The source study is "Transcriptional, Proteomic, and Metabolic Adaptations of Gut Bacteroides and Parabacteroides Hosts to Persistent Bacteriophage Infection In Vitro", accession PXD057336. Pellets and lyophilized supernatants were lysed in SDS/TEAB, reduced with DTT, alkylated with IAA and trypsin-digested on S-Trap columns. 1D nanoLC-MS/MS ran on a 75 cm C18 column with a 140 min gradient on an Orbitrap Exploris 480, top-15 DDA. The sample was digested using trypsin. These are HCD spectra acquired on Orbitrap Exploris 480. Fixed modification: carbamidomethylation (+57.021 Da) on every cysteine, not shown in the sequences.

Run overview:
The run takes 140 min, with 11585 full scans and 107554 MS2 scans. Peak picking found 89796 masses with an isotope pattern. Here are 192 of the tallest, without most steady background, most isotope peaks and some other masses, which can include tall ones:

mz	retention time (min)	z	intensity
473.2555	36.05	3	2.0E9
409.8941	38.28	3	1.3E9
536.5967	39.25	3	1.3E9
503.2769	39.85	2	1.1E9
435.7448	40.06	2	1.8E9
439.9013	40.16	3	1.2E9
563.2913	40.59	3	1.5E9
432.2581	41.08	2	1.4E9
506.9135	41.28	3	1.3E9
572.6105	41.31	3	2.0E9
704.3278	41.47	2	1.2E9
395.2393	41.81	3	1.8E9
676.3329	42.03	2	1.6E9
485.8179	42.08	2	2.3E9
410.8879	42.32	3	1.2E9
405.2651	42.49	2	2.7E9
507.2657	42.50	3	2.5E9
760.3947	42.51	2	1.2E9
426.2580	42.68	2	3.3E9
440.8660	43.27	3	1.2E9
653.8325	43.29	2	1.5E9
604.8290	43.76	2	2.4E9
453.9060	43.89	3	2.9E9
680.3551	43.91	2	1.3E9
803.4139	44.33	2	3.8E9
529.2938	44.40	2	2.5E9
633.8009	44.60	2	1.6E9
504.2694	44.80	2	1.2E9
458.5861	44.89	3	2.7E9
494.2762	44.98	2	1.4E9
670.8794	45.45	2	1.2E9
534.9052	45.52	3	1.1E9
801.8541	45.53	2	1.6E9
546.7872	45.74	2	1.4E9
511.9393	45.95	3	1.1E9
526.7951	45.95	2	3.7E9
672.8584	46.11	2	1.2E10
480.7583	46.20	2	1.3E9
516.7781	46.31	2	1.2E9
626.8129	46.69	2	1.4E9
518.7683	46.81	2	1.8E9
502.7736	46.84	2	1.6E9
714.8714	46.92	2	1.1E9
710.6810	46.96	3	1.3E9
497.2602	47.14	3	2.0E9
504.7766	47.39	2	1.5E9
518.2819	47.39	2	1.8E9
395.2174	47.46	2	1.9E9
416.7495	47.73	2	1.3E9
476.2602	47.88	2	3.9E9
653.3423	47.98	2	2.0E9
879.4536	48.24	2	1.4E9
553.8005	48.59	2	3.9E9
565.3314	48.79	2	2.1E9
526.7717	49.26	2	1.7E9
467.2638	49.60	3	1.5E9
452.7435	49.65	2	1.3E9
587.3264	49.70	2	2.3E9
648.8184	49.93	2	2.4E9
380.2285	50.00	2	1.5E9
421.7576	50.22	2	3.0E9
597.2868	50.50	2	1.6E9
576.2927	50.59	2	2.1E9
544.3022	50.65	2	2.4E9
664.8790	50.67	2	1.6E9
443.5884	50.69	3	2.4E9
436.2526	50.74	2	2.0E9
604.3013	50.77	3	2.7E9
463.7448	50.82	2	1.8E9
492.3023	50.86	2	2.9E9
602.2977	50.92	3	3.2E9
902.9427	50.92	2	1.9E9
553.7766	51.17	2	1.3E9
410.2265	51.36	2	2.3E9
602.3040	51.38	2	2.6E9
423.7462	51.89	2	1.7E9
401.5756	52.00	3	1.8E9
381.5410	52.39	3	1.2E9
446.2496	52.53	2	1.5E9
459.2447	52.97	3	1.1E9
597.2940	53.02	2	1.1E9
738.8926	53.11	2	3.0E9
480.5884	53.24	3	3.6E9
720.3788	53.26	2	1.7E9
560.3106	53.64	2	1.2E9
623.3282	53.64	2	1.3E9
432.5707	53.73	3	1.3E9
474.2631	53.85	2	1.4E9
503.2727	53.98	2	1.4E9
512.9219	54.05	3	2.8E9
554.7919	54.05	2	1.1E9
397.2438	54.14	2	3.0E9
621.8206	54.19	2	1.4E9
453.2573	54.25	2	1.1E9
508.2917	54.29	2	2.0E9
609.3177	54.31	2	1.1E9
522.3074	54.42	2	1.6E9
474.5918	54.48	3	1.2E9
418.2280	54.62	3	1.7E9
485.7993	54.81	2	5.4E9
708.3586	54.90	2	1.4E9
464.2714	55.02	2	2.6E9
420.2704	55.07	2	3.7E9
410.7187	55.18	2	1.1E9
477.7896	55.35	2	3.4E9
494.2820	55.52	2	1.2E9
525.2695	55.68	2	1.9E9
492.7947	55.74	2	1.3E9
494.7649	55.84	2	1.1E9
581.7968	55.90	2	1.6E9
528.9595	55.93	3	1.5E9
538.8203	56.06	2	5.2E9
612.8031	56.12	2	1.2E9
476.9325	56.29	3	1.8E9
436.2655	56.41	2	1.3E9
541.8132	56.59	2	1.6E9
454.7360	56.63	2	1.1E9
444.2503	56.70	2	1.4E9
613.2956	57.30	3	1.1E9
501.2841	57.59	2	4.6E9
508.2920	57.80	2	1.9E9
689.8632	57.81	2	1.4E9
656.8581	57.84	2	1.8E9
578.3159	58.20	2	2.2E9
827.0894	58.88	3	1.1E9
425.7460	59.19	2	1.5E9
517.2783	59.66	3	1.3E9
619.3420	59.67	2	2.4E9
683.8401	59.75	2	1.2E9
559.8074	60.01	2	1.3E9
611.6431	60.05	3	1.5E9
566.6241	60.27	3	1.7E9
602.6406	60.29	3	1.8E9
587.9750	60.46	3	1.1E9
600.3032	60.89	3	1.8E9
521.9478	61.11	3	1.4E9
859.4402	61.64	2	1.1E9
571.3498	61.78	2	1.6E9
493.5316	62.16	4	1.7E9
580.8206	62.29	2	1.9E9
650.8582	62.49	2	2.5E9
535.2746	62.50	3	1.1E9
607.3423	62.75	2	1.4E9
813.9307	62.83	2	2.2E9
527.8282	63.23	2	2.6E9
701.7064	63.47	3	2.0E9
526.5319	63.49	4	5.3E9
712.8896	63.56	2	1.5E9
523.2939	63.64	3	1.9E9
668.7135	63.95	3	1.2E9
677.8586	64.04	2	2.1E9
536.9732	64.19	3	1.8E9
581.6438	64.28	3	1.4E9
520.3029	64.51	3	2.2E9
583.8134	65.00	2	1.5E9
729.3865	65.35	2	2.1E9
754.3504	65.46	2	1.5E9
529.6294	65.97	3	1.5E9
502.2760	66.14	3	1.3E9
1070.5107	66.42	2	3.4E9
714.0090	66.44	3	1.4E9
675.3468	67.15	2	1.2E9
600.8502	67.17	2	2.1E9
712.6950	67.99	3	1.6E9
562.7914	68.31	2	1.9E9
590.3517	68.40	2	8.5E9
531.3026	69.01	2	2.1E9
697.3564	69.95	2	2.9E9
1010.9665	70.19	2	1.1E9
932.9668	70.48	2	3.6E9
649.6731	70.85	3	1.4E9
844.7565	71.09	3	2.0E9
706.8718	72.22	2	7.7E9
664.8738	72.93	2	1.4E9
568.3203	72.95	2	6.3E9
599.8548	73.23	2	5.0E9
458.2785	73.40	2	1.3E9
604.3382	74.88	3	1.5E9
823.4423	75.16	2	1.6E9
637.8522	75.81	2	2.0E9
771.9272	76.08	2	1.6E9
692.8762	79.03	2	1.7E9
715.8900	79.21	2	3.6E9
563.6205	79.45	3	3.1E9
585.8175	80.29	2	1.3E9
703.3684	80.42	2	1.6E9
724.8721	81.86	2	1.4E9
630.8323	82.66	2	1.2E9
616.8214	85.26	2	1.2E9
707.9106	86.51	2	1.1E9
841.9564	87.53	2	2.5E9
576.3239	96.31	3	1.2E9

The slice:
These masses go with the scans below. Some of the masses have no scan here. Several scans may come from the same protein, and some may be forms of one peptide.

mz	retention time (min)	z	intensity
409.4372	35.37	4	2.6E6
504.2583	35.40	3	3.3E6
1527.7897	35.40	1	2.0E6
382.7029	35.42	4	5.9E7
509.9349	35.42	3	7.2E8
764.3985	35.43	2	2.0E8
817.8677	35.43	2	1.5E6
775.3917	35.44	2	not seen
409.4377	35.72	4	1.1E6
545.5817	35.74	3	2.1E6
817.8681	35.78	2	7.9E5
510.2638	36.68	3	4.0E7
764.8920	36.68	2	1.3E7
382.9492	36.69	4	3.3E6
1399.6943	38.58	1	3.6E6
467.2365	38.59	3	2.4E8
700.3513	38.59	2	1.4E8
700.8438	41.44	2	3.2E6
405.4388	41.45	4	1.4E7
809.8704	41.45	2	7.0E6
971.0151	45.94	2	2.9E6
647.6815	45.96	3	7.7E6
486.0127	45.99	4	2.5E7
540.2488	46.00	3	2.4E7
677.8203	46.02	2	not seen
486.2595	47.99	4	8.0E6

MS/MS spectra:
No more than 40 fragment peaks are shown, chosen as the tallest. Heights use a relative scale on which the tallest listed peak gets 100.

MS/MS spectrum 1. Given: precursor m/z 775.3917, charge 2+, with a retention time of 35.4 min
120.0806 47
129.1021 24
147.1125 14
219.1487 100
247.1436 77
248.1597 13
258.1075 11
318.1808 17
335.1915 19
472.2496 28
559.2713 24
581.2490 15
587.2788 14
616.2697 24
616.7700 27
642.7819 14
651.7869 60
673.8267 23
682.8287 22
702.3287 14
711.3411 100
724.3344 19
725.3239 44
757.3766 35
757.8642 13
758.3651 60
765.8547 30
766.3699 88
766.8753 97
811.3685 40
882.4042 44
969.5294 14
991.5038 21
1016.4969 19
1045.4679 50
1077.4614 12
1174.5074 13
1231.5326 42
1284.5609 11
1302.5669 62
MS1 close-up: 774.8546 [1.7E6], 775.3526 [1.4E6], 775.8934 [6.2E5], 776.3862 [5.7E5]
Candidate: KGPNHGPAPIPEEGK with a sodium ion in place of a proton (+21.982 Da) (unlocalised), 40%
From: NIF system FeS cluster assembly NifU N-terminal domain-containing protein (HMPREF2531_00986, A0A139LRU6, Bacteroides intestinalis), if the peptide is right
Annotated peaks:
129.1021  y(1)-H2O
147.1125  y(1)
581.2490  y(5)
673.8267  b(13)^2
682.8287  y(13)^2
702.3287  b(14)^2
711.3411  y(14)^2
766.3699  prec-H2O^2
766.8753  prec-NH3^2
969.5294  b(10)
1016.4969  y(10)

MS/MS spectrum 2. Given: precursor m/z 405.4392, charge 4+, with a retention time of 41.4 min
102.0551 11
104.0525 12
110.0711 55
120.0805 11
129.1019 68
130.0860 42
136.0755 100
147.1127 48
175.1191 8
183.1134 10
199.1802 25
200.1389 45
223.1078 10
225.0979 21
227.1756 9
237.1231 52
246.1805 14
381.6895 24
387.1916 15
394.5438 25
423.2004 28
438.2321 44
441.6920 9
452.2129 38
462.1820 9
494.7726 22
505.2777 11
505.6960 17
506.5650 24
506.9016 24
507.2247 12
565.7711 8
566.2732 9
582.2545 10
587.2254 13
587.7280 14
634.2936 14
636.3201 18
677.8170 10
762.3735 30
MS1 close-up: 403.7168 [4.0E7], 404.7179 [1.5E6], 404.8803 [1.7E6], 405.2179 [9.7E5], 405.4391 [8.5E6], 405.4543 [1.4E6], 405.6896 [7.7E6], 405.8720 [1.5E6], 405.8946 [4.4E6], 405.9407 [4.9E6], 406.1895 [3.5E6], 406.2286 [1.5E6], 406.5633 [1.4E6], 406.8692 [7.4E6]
Candidate: TYSHEVEHMCVVK, 99%
From: NIF system FeS cluster assembly NifU N-terminal domain-containing protein (HMPREF2531_00986, A0A139LRU6, Bacteroides intestinalis)
Annotated peaks:
102.0551  imm. E
104.0525  imm. M
110.0711  imm. H
129.1019  y(1)-H2O
130.0860  y(1)-NH3
136.0755  imm. Y
147.1127  y(1)
225.0979  int. SH
237.1231  a(2)
246.1805  y(2)
387.1916  y(6)^2
423.2004  y(10)^3
452.2129  y(11)^3
505.2777  y(4)
506.5650  y(12)^3
506.9016  y(12)^3 isotope
565.7711  y(9)^2
566.2732  y(9)^2 isotope
634.2936  y(10)^2
636.3201  y(5)
677.8170  y(11)^2

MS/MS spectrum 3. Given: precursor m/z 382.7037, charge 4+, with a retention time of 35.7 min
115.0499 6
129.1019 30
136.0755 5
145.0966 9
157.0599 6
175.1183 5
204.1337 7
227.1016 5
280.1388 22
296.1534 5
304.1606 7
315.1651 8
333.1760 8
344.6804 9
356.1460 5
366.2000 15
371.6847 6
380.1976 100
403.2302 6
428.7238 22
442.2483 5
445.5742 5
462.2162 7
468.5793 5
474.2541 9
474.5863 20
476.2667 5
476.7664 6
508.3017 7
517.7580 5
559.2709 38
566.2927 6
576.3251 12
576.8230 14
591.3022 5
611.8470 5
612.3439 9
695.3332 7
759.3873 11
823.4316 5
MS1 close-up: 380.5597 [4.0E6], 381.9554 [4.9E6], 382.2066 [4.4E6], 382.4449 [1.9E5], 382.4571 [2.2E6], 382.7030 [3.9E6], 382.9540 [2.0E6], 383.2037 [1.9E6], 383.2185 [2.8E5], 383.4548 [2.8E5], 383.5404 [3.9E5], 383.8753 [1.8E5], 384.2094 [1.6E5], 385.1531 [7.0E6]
Candidate: KGPNHGPAPIPEEGK, 99%
From: NIF system FeS cluster assembly NifU N-terminal domain-containing protein (HMPREF2531_00986, A0A139LRU6, Bacteroides intestinalis)
Annotated peaks:
129.1019  y(1)-H2O
204.1337  y(2)
227.1016  int. PE
280.1388  y(5)^2
296.1534  b(6)^2
315.1651  y(3)-H2O
333.1760  y(3)
344.6804  b(7)^2
356.1460  int. PEE
371.6847  b(8)-NH3^2
380.1976  b(8)^2
428.7238  b(9)^2
462.2162  y(4)
559.2709  y(5)
566.2927  y(11)^2
591.3022  b(6)
759.3873  b(8)

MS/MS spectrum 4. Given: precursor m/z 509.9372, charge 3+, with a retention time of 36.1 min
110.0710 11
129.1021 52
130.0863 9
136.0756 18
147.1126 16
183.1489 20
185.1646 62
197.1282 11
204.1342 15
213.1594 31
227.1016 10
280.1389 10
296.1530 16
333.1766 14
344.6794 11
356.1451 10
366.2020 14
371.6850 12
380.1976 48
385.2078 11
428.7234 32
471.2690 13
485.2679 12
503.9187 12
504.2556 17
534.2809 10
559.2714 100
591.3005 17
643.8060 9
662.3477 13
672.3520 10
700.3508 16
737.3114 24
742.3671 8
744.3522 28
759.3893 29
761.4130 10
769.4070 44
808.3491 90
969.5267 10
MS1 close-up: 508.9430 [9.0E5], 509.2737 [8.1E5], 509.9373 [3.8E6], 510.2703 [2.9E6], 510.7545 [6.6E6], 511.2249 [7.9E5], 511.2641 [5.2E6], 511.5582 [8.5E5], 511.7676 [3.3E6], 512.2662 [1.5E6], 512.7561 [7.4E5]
The same neutral mass as scan 3, in a different charge state and at about the same time. Shared peaks include scan 3's b(7)^2, b(8), b(8)^2, b(9)^2, y(2), y(3), y(5) and y(5)^2.
Candidate: KGPNHGPAPIPEEGK, 99%
From: NIF system FeS cluster assembly NifU N-terminal domain-containing protein (HMPREF2531_00986, A0A139LRU6, Bacteroides intestinalis)
Annotated peaks:
110.0710  imm. H
129.1021  y(1)-H2O
130.0863  y(1)-NH3
147.1126  y(1)
204.1342  y(2)
227.1016  int. PE
280.1389  y(5)^2
296.1530  b(6)^2
333.1766  y(3)
344.6794  b(7)^2
356.1451  int. PEE
371.6850  b(8)-NH3^2
380.1976  b(8)^2
385.2078  y(7)^2
428.7234  b(9)^2
485.2679  b(10)^2
504.2556  prec-NH3^3
534.2809  b(5)
559.2714  y(5)
591.3005  b(6)
672.3520  y(6)
700.3508  y(14)^2
742.3671  b(8)-NH3
759.3893  b(8)
769.4070  y(7)
969.5267  b(10)

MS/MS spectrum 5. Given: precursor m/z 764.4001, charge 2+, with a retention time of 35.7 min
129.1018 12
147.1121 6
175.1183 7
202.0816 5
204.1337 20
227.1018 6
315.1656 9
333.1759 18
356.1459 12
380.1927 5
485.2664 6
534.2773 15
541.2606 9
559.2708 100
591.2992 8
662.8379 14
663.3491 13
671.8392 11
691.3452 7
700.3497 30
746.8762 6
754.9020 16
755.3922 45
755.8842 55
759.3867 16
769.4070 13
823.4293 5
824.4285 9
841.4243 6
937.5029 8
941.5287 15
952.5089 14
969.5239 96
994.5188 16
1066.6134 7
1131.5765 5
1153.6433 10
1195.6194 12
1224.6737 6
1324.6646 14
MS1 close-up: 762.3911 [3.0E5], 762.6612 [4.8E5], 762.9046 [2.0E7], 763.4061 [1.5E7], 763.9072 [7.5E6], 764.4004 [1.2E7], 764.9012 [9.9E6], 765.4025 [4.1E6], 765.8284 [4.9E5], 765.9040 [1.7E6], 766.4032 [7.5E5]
The same neutral mass as scan 3, in a different charge state and at about the same time. Recurring here: scan 3's b(6), b(8), y(2), y(3) and y(5).
Candidate: KGPNHGPAPIPEEGK, 99%
From: NIF system FeS cluster assembly NifU N-terminal domain-containing protein (HMPREF2531_00986, A0A139LRU6, Bacteroides intestinalis)
Annotated peaks:
129.1018  y(1)-H2O
147.1121  y(1)
204.1337  y(2)
227.1018  int. PE
315.1656  y(3)-H2O
333.1759  y(3)
356.1459  int. PEE
485.2664  b(10)^2
534.2773  b(5)
541.2606  y(5)-H2O
559.2708  y(5)
591.2992  b(6)
662.8379  b(13)^2
671.8392  y(13)^2
691.3452  b(14)^2
700.3497  y(14)^2
755.3922  prec-H2O^2
755.8842  prec-NH3^2
759.3867  b(8)
769.4070  y(7)
937.5029  y(9)
941.5287  a(10)
969.5239  b(10)
994.5188  y(10)
1131.5765  y(11)
1195.6194  b(12)
1324.6646  b(13)

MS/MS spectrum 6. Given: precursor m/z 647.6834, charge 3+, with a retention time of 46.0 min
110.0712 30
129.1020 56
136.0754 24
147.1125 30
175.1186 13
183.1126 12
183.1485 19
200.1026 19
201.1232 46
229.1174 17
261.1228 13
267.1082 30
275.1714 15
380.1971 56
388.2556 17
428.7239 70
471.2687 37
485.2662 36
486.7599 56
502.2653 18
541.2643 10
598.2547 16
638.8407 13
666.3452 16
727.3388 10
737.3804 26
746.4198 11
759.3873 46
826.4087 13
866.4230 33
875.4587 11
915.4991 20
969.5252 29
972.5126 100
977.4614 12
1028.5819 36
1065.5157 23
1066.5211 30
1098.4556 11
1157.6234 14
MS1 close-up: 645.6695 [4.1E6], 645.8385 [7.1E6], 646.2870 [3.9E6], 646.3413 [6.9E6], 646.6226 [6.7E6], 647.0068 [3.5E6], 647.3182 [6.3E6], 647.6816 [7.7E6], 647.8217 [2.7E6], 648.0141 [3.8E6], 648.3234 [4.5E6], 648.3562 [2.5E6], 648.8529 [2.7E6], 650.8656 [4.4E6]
Relative to scan 4, the neutral mass is about 413.24 Da heavier. Shared peaks include scan 4's b(8), b(8)^2, b(9)^2, b(10), b(10)^2 and y(1). Moved by the same mass, divided by the ion's charge: that scan's y(3) to 746.4198 (y(6) here), y(5) to 972.5126 (y(8) here), y(5)^2 to 486.7599 (y(8)^2 here).
Candidate: KGPNHGPAPIPEEGKWVK, 90%
From: NIF system FeS cluster assembly NifU N-terminal domain-containing protein (HMPREF2531_00986, A0A139LRU6, Bacteroides intestinalis)
Annotated peaks:
110.0712  imm. H
129.1020  y(1)-H2O
147.1125  y(1)
380.1971  b(8)^2
428.7239  b(9)^2
471.2687  int. GKWV
485.2662  b(10)^2
486.7599  y(8)^2
541.2643  int. PEEGK
727.3388  int. PEEGKW
746.4198  y(6)
759.3873  b(8)
875.4587  y(7)
969.5252  b(10)
972.5126  y(8)
Apparently also in the isolation window: EVAQEAYEQVK/2 at m/z 647.32, with b(2) 229.1174, y(5) 666.3452, y(6) 737.3804, y(7) 866.4230, y(9) 1065.5157

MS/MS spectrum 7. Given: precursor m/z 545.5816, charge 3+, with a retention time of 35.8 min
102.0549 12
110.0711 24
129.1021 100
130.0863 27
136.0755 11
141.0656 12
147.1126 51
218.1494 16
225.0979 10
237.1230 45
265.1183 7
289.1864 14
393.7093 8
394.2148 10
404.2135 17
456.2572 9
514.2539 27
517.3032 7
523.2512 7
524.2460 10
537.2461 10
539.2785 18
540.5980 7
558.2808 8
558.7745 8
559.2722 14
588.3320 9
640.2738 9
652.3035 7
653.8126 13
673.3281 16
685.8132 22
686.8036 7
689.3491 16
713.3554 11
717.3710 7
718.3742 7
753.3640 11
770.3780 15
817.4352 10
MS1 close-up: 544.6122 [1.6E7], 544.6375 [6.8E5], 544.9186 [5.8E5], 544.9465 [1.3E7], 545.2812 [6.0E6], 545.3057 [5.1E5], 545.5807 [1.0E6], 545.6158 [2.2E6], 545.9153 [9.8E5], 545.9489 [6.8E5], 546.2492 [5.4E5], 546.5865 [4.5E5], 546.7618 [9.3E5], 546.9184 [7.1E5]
Compared with scan 2, the neutral mass is about 16.00 Da heavier. Recurring here: that scan's y(1). Moved by the same mass, divided by the ion's charge: that scan's y(5) to 652.3035, y(11)^2 to 685.8132.
Candidate: TYSHEVEHM[Oxidation]CVVK, 90%
From: NIF system FeS cluster assembly NifU N-terminal domain-containing protein (HMPREF2531_00986, A0A139LRU6, Bacteroides intestinalis)
Annotated peaks:
102.0549  imm. E
110.0711  imm. H
129.1021  y(1)-H2O
130.0863  y(1)-NH3
136.0755  imm. Y
147.1126  y(1)
237.1230  a(2)
265.1183  b(2)
524.2460  prec-CH4SO^3
652.3035  y(5)
653.8126  y(11)-CH4SO^2
685.8132  y(11)^2

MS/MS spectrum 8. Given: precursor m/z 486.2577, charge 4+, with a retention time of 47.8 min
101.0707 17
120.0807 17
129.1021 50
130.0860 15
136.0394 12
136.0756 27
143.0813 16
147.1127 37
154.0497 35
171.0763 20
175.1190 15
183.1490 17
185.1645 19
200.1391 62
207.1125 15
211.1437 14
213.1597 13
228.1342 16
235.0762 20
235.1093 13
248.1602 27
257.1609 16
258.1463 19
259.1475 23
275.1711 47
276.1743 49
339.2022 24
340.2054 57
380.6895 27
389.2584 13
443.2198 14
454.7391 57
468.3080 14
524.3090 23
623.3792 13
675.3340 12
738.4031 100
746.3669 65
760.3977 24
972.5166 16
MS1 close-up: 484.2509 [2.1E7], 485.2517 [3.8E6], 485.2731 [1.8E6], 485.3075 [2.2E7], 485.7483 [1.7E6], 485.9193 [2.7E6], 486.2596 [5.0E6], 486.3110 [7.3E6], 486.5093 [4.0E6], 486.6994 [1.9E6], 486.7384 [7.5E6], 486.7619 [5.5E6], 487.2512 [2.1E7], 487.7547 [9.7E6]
Against scan 6, this peptide measures about 0.97 Da heavier. The peaks in common include scan 6's y(1) and y(8). Moved by the same mass, divided by the ion's charge: that scan's b(8)^2 to 380.6895.
Candidate: KGPN[Deamidated]HGPAPIPEEGKWVK, 55%; or LPFKEYTVM[Oxidation]SNNLIQK isolated at M+1, 10%
The evidence is split between these peptides.
From: NIF system FeS cluster assembly NifU N-terminal domain-containing protein (HMPREF2531_00986, A0A139LRU6, Bacteroides intestinalis), if the peptide is right
Annotated peaks for the leading candidate:
129.1021  y(1)-H2O
130.0860  y(1)-NH3
147.1127  y(1)
380.6895  b(8)^2
972.5166  y(8)

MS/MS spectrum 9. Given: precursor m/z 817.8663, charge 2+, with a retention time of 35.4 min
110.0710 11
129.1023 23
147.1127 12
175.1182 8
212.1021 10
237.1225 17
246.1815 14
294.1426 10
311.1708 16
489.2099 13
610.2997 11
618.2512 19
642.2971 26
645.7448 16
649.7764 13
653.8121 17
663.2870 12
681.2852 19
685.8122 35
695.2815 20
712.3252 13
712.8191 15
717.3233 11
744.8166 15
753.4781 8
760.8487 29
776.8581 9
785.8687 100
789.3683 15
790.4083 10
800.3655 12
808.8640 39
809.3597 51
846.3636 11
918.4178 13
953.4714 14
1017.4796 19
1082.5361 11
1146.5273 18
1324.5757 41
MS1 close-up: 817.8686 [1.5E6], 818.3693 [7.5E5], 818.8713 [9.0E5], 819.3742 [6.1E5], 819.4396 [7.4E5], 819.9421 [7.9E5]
Against scan 2, this peptide measures about 15.99 Da heavier. Shared peaks include scan 2's y(1) and y(2). Moved by the same mass, divided by the ion's charge: scan 2's y(10)^2 to 642.2971, y(11)^2 to 685.8122.
Candidate: TYSHEVEHM[Oxidation]CVVK, 99%
From: NIF system FeS cluster assembly NifU N-terminal domain-containing protein (HMPREF2531_00986, A0A139LRU6, Bacteroides intestinalis)
Annotated peaks:
110.0710  imm. H
129.1023  y(1)-H2O
147.1127  y(1)
237.1225  a(2)
246.1815  y(2)
489.2099  b(4)
610.2997  y(10)-CH4SO^2
618.2512  b(5)
642.2971  y(10)^2
645.7448  b(10)^2
653.8121  y(11)-CH4SO^2
685.8122  y(11)^2
695.2815  b(11)^2
717.3233  b(6)
744.8166  b(12)^2
785.8687  prec-CH4SO^2
789.3683  y(6)
808.8640  prec-H2O^2
809.3597  prec-NH3^2
846.3636  b(7)
918.4178  y(7)
1017.4796  y(8)
1082.5361  y(9)-CH4SO
1146.5273  y(9)

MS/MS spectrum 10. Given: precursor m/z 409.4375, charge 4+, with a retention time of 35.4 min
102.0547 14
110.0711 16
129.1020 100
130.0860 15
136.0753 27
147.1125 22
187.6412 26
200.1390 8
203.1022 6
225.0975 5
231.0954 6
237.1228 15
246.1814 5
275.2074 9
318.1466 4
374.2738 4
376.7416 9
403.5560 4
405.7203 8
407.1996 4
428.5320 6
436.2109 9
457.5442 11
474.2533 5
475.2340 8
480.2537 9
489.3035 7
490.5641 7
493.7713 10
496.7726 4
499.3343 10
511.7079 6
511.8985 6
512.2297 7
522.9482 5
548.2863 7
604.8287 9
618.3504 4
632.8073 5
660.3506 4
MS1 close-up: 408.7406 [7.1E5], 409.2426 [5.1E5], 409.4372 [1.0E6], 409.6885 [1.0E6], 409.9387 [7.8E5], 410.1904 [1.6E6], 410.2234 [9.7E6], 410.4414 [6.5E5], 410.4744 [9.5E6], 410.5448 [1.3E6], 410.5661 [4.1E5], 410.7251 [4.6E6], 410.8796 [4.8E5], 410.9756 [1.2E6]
Relative to scan 2, the neutral mass is about 15.99 Da heavier. The peaks in common include scan 2's y(1) and y(2). Shifted by that mass, divided by the ion's charge: scan 2's y(10)^3 to 428.5320, y(11)^3 to 457.5442, y(12)^3 to 511.8985.
Candidate: TYSHEVEHM[Oxidation]CVVK, 90%
From: NIF system FeS cluster assembly NifU N-terminal domain-containing protein (HMPREF2531_00986, A0A139LRU6, Bacteroides intestinalis)
Annotated peaks:
102.0547  imm. E
110.0711  imm. H
129.1020  y(1)-H2O
130.0860  y(1)-NH3
136.0753  imm. Y
147.1125  y(1)
237.1228  a(2)
246.1814  y(2)
318.1466  y(5)-NH3^2
428.5320  y(10)^3
457.5442  y(11)^3
511.8985  y(12)^3
512.2297  y(12)^3 isotope

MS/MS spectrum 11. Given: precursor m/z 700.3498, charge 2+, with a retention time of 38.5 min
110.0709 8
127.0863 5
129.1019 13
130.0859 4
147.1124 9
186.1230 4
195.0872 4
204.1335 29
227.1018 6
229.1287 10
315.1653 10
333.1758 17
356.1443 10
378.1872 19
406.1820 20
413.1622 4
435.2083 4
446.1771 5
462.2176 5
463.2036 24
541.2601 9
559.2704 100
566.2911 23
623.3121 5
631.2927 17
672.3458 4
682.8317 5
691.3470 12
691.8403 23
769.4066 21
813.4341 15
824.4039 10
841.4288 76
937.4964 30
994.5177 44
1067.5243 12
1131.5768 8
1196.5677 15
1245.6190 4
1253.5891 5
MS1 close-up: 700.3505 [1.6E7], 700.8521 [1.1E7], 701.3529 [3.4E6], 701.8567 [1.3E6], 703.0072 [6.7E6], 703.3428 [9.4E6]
Compared with scan 5, the neutral mass is about 128.10 Da lighter. Shared peaks include that scan's y(1), y(2), y(3), y(5), y(7), y(9), y(10) and y(11). Moved by the same mass: that scan's b(5) to 406.1820 (b(4) here), b(6) to 463.2036 (b(5) here), b(8) to 631.2927 (b(7) here), b(10) to 841.4288 (b(9) here), b(12) to 1067.5243 (b(11) here).
Candidate: GPNHGPAPIPEEGK, 99%
From: NIF system FeS cluster assembly NifU N-terminal domain-containing protein (HMPREF2531_00986, A0A139LRU6, Bacteroides intestinalis)
Annotated peaks:
110.0709  imm. H
127.0863  a(2)
129.1019  y(1)-H2O
130.0859  y(1)-NH3
147.1124  y(1)
186.1230  y(2)-H2O
195.0872  int. HG
204.1335  y(2)
227.1018  int. PE
315.1653  y(3)-H2O
333.1758  y(3)
356.1443  int. PEE
378.1872  a(4)
406.1820  b(4)
413.1622  int. PEEG
435.2083  a(5)
446.1771  b(5)-NH3
462.2176  y(4)
463.2036  b(5)
541.2601  y(5)-H2O
559.2704  y(5)
566.2911  y(11)^2
623.3121  y(12)^2
631.2927  b(7)
691.3470  prec-H2O^2
691.8403  prec-NH3^2
769.4066  y(7)
813.4341  a(9)
824.4039  b(9)-NH3
841.4288  b(9)
937.4964  y(9)
994.5177  y(10)
1067.5243  b(11)
1131.5768  y(11)
1196.5677  b(12)
1245.6190  y(12)
1253.5891  b(13)

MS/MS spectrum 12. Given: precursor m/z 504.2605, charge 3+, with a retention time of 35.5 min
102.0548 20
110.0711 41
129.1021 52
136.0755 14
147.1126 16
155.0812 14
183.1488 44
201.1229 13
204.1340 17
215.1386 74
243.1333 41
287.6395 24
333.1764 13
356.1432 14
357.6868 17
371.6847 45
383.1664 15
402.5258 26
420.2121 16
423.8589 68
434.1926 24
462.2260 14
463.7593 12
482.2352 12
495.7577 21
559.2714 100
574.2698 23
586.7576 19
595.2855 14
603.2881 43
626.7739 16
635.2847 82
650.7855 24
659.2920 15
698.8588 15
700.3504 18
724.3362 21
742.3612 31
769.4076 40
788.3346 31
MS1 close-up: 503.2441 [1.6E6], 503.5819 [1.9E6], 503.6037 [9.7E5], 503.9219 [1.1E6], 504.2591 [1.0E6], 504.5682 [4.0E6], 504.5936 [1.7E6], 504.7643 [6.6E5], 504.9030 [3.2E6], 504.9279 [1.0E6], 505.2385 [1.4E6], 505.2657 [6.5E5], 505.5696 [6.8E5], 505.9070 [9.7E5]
Compared with scan 5, the neutral mass is about 17.03 Da lighter. Shared peaks include scan 5's y(1), y(2), y(3), y(5) and y(7). Moved by the same mass: scan 5's b(6) to 574.2698, b(8) to 742.3612.
Candidate: KGPN[Ammonia-loss]HGPAPIPEEGK, 65%
From: NIF system FeS cluster assembly NifU N-terminal domain-containing protein (HMPREF2531_00986, A0A139LRU6, Bacteroides intestinalis), if the peptide is right
Annotated peaks:
102.0548  imm. E
110.0711  imm. H
129.1021  y(1)-H2O
147.1126  y(1)
204.1340  y(2)
287.6395  b(6)^2
333.1764  y(3)
356.1432  int. PEE
371.6847  b(8)^2
420.2121  b(9)^2
559.2714  y(5)
574.2698  b(6)
742.3612  b(8)
769.4076  y(7)

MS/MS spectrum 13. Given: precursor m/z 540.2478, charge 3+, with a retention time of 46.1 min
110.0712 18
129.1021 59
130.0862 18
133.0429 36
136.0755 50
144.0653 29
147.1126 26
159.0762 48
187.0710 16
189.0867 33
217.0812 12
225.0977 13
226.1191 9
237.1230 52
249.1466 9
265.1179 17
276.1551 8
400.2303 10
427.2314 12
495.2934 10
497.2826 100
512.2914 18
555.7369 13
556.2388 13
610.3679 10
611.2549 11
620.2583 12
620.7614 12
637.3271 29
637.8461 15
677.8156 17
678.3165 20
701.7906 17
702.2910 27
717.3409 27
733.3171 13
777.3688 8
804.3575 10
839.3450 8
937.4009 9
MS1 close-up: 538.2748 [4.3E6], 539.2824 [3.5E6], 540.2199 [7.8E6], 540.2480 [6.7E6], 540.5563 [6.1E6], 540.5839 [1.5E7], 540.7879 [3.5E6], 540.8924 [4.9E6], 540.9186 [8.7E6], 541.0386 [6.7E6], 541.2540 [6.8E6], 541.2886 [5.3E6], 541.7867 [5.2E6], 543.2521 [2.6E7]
Against scan 7, the neutral mass is about 16.00 Da lighter. Recurring here: that scan's b(2) and y(1). Shifted by that mass, divided by the ion's charge: that scan's y(11)^2 to 677.8156.
Candidate: TYSHEVEHMCVVK, 60%
From: NIF system FeS cluster assembly NifU N-terminal domain-containing protein (HMPREF2531_00986, A0A139LRU6, Bacteroides intestinalis), if the peptide is right
Annotated peaks:
110.0712  imm. H
129.1021  y(1)-H2O
130.0862  y(1)-NH3
133.0429  imm. C(cam)
136.0755  imm. Y
147.1126  y(1)
237.1230  a(2)
265.1179  b(2)
677.8156  y(11)^2
678.3165  y(11)^2 isotope

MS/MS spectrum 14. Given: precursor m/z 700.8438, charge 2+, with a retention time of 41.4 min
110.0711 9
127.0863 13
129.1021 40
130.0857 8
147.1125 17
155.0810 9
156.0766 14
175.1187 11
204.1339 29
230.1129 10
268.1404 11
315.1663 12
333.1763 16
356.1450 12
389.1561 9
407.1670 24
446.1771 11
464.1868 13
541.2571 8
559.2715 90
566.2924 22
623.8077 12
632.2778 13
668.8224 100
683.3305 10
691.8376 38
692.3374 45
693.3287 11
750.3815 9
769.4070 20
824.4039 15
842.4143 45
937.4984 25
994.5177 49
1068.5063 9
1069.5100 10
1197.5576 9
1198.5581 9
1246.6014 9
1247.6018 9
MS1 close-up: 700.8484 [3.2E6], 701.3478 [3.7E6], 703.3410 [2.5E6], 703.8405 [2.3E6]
Against scan 11, the neutral mass is about 0.99 Da heavier. Recurring here: scan 11's y(1), y(2), y(3), y(5), y(7), y(9), y(10) and y(11)^2. Moved by the same mass: scan 11's b(4) to 407.1670, b(5) to 464.1868, b(7) to 632.2778, b(9) to 842.4143, b(11) to 1068.5063.
Candidate: GPN[Deamidated]HGPAPIPEEGK, 99%
From: NIF system FeS cluster assembly NifU N-terminal domain-containing protein (HMPREF2531_00986, A0A139LRU6, Bacteroides intestinalis)
Annotated peaks:
110.0711  imm. H
127.0863  a(2)
129.1021  y(1)-H2O
130.0857  y(1)-NH3
147.1125  y(1)
155.0810  b(2)
204.1339  y(2)
315.1663  y(3)-H2O
333.1763  y(3)
356.1450  int. PEE
389.1561  b(4)-H2O
407.1670  b(4)
446.1771  b(5)-H2O
464.1868  b(5)
541.2571  y(5)-H2O
559.2715  y(5)
566.2924  y(11)^2
623.8077  y(12)^2
632.2778  b(7)
691.8376  prec-H2O^2
692.3374  prec-H2O^2 isotope
769.4070  y(7)
824.4039  b(9)-H2O
842.4143  b(9)
937.4984  y(9)
994.5177  y(10)
1068.5063  b(11)
1069.5100  b(11) isotope
1197.5576  b(12)
1198.5581  b(12) isotope
1246.6014  y(12)
1247.6018  y(12) isotope

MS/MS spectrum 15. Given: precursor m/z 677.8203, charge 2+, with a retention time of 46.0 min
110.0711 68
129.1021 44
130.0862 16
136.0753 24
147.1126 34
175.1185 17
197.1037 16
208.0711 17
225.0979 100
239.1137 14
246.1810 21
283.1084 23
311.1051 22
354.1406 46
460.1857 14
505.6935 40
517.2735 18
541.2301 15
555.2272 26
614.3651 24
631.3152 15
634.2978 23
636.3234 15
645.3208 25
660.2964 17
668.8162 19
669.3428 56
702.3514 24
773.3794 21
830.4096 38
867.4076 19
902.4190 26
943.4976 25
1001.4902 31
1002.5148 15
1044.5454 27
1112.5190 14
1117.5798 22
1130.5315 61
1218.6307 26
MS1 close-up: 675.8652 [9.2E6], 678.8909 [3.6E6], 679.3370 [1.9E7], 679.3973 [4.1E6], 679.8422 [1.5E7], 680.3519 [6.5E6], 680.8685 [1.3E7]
Relative to scan 2, this peptide measures about 264.10 Da lighter. The peaks in common include that scan's y(1), y(2), y(5) and y(10)^2.
Candidate: SHEVEHMCVVK, 99%
From: NIF system FeS cluster assembly NifU N-terminal domain-containing protein (HMPREF2531_00986, A0A139LRU6, Bacteroides intestinalis)
Annotated peaks:
110.0711  imm. H
129.1021  y(1)-H2O
130.0862  y(1)-NH3
147.1126  y(1)
197.1037  a(2)
225.0979  b(2)
246.1810  y(2)
354.1406  b(3)
505.6935  b(8)^2
555.2272  b(9)^2
634.2978  y(10)^2
636.3234  y(5)
668.8162  prec-H2O^2
773.3794  y(6)
902.4190  y(7)
1001.4902  y(8)
1112.5190  y(9)-H2O
1130.5315  y(9)

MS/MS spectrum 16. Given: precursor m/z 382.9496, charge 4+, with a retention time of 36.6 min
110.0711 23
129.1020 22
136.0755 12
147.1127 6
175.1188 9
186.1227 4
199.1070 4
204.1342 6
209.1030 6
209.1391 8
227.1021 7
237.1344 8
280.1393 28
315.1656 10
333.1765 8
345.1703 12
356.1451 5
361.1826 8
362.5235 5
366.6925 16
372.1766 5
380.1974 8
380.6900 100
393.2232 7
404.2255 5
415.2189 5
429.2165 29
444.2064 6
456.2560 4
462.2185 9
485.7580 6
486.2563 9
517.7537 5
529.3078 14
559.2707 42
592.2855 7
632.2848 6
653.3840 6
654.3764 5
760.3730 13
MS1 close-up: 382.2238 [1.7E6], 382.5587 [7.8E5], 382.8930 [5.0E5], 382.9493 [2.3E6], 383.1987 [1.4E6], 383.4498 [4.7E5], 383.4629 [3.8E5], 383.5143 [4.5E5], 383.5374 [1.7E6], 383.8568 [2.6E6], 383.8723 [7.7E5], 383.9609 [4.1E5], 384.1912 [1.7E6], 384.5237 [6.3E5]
Relative to scan 4, this peptide measures about 0.98 Da heavier. Shared peaks include scan 4's y(1), y(2), y(3), y(5) and y(5)^2. Shifted by that mass, divided by the ion's charge: that scan's b(6) to 592.2855, b(7)^2 to 345.1703, b(8) to 760.3730, b(8)^2 to 380.6900, b(9)^2 to 429.2165.
Candidate: KGPN[Deamidated]HGPAPIPEEGK, 90%
From: NIF system FeS cluster assembly NifU N-terminal domain-containing protein (HMPREF2531_00986, A0A139LRU6, Bacteroides intestinalis)
Annotated peaks:
110.0711  imm. H
129.1020  y(1)-H2O
147.1127  y(1)
186.1227  b(2)
199.1070  int. PE-CO
204.1342  y(2)
227.1021  int. PE
280.1393  y(5)^2
315.1656  y(3)-H2O
333.1765  y(3)
345.1703  b(7)^2
356.1451  int. PEE
372.1766  b(8)-NH3^2
380.6900  b(8)^2
429.2165  b(9)^2
444.2064  y(4)-H2O
462.2185  y(4)
485.7580  b(10)^2
559.2707  y(5)
592.2855  b(6)
760.3730  b(8)

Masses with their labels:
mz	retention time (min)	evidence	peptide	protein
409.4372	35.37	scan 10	TYSHEVEHM[Oxidation]CVVK	NIF system FeS cluster assembly NifU N-terminal domain-containing protein (A0A139LRU6)
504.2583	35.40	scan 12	KGPN[Ammonia-loss]HGPAPIPEEGK (uncertain)	NIF system FeS cluster assembly NifU N-terminal domain-containing protein (A0A139LRU6), if the peptide is right
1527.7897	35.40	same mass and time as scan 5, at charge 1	KGPNHGPAPIPEEGK	NIF system FeS cluster assembly NifU N-terminal domain-containing protein (A0A139LRU6)
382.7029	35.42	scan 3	KGPNHGPAPIPEEGK	NIF system FeS cluster assembly NifU N-terminal domain-containing protein (A0A139LRU6)
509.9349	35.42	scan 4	KGPNHGPAPIPEEGK	NIF system FeS cluster assembly NifU N-terminal domain-containing protein (A0A139LRU6)
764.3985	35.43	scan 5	KGPNHGPAPIPEEGK	NIF system FeS cluster assembly NifU N-terminal domain-containing protein (A0A139LRU6)
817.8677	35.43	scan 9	TYSHEVEHM[Oxidation]CVVK	NIF system FeS cluster assembly NifU N-terminal domain-containing protein (A0A139LRU6)
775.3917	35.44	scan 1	KGPNHGPAPIPEEGK and a sodium ion in place of a proton (+21.982 Da), position not fixed by the fragments (only a guess)	NIF system FeS cluster assembly NifU N-terminal domain-containing protein (A0A139LRU6), if the peptide is right
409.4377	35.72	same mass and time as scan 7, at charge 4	TYSHEVEHM[Oxidation]CVVK	NIF system FeS cluster assembly NifU N-terminal domain-containing protein (A0A139LRU6)
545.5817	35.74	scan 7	TYSHEVEHM[Oxidation]CVVK	NIF system FeS cluster assembly NifU N-terminal domain-containing protein (A0A139LRU6)
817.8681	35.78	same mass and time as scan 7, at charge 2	TYSHEVEHM[Oxidation]CVVK	NIF system FeS cluster assembly NifU N-terminal domain-containing protein (A0A139LRU6)
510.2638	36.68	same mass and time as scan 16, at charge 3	KGPN[Deamidated]HGPAPIPEEGK	NIF system FeS cluster assembly NifU N-terminal domain-containing protein (A0A139LRU6)
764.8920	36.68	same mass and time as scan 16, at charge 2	KGPN[Deamidated]HGPAPIPEEGK	NIF system FeS cluster assembly NifU N-terminal domain-containing protein (A0A139LRU6)
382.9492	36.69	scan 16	KGPN[Deamidated]HGPAPIPEEGK	NIF system FeS cluster assembly NifU N-terminal domain-containing protein (A0A139LRU6)
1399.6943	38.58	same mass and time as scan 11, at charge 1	GPNHGPAPIPEEGK	NIF system FeS cluster assembly NifU N-terminal domain-containing protein (A0A139LRU6)
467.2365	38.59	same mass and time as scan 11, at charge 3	GPNHGPAPIPEEGK	NIF system FeS cluster assembly NifU N-terminal domain-containing protein (A0A139LRU6)
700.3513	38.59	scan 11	GPNHGPAPIPEEGK	NIF system FeS cluster assembly NifU N-terminal domain-containing protein (A0A139LRU6)
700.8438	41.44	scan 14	GPN[Deamidated]HGPAPIPEEGK	NIF system FeS cluster assembly NifU N-terminal domain-containing protein (A0A139LRU6)
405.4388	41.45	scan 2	TYSHEVEHMCVVK	NIF system FeS cluster assembly NifU N-terminal domain-containing protein (A0A139LRU6)
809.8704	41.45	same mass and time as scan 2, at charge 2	TYSHEVEHMCVVK	NIF system FeS cluster assembly NifU N-terminal domain-containing protein (A0A139LRU6)
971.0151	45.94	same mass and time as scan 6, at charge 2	KGPNHGPAPIPEEGKWVK	NIF system FeS cluster assembly NifU N-terminal domain-containing protein (A0A139LRU6)
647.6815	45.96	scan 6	KGPNHGPAPIPEEGKWVK	NIF system FeS cluster assembly NifU N-terminal domain-containing protein (A0A139LRU6)
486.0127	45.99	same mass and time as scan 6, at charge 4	KGPNHGPAPIPEEGKWVK	NIF system FeS cluster assembly NifU N-terminal domain-containing protein (A0A139LRU6)
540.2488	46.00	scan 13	TYSHEVEHMCVVK (uncertain)	NIF system FeS cluster assembly NifU N-terminal domain-containing protein (A0A139LRU6), if the peptide is right
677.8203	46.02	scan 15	SHEVEHMCVVK	NIF system FeS cluster assembly NifU N-terminal domain-containing protein (A0A139LRU6)
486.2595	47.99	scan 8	KGPN[Deamidated]HGPAPIPEEGKWVK (uncertain)	NIF system FeS cluster assembly NifU N-terminal domain-containing protein (A0A139LRU6), if the peptide is right

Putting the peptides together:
- Scans 2, 3, 4, 5, 6, 7, 9, 10, 11, 14, 15 and 16: 5 peptides of NIF system FeS cluster assembly NifU N-terminal domain-containing protein (HMPREF2531_00986, A0A139LRU6, Bacteroides intestinalis). These scans cover residues 2-32 of its 233 residues. Scans 1, 8, 12 and 13 may belong here too.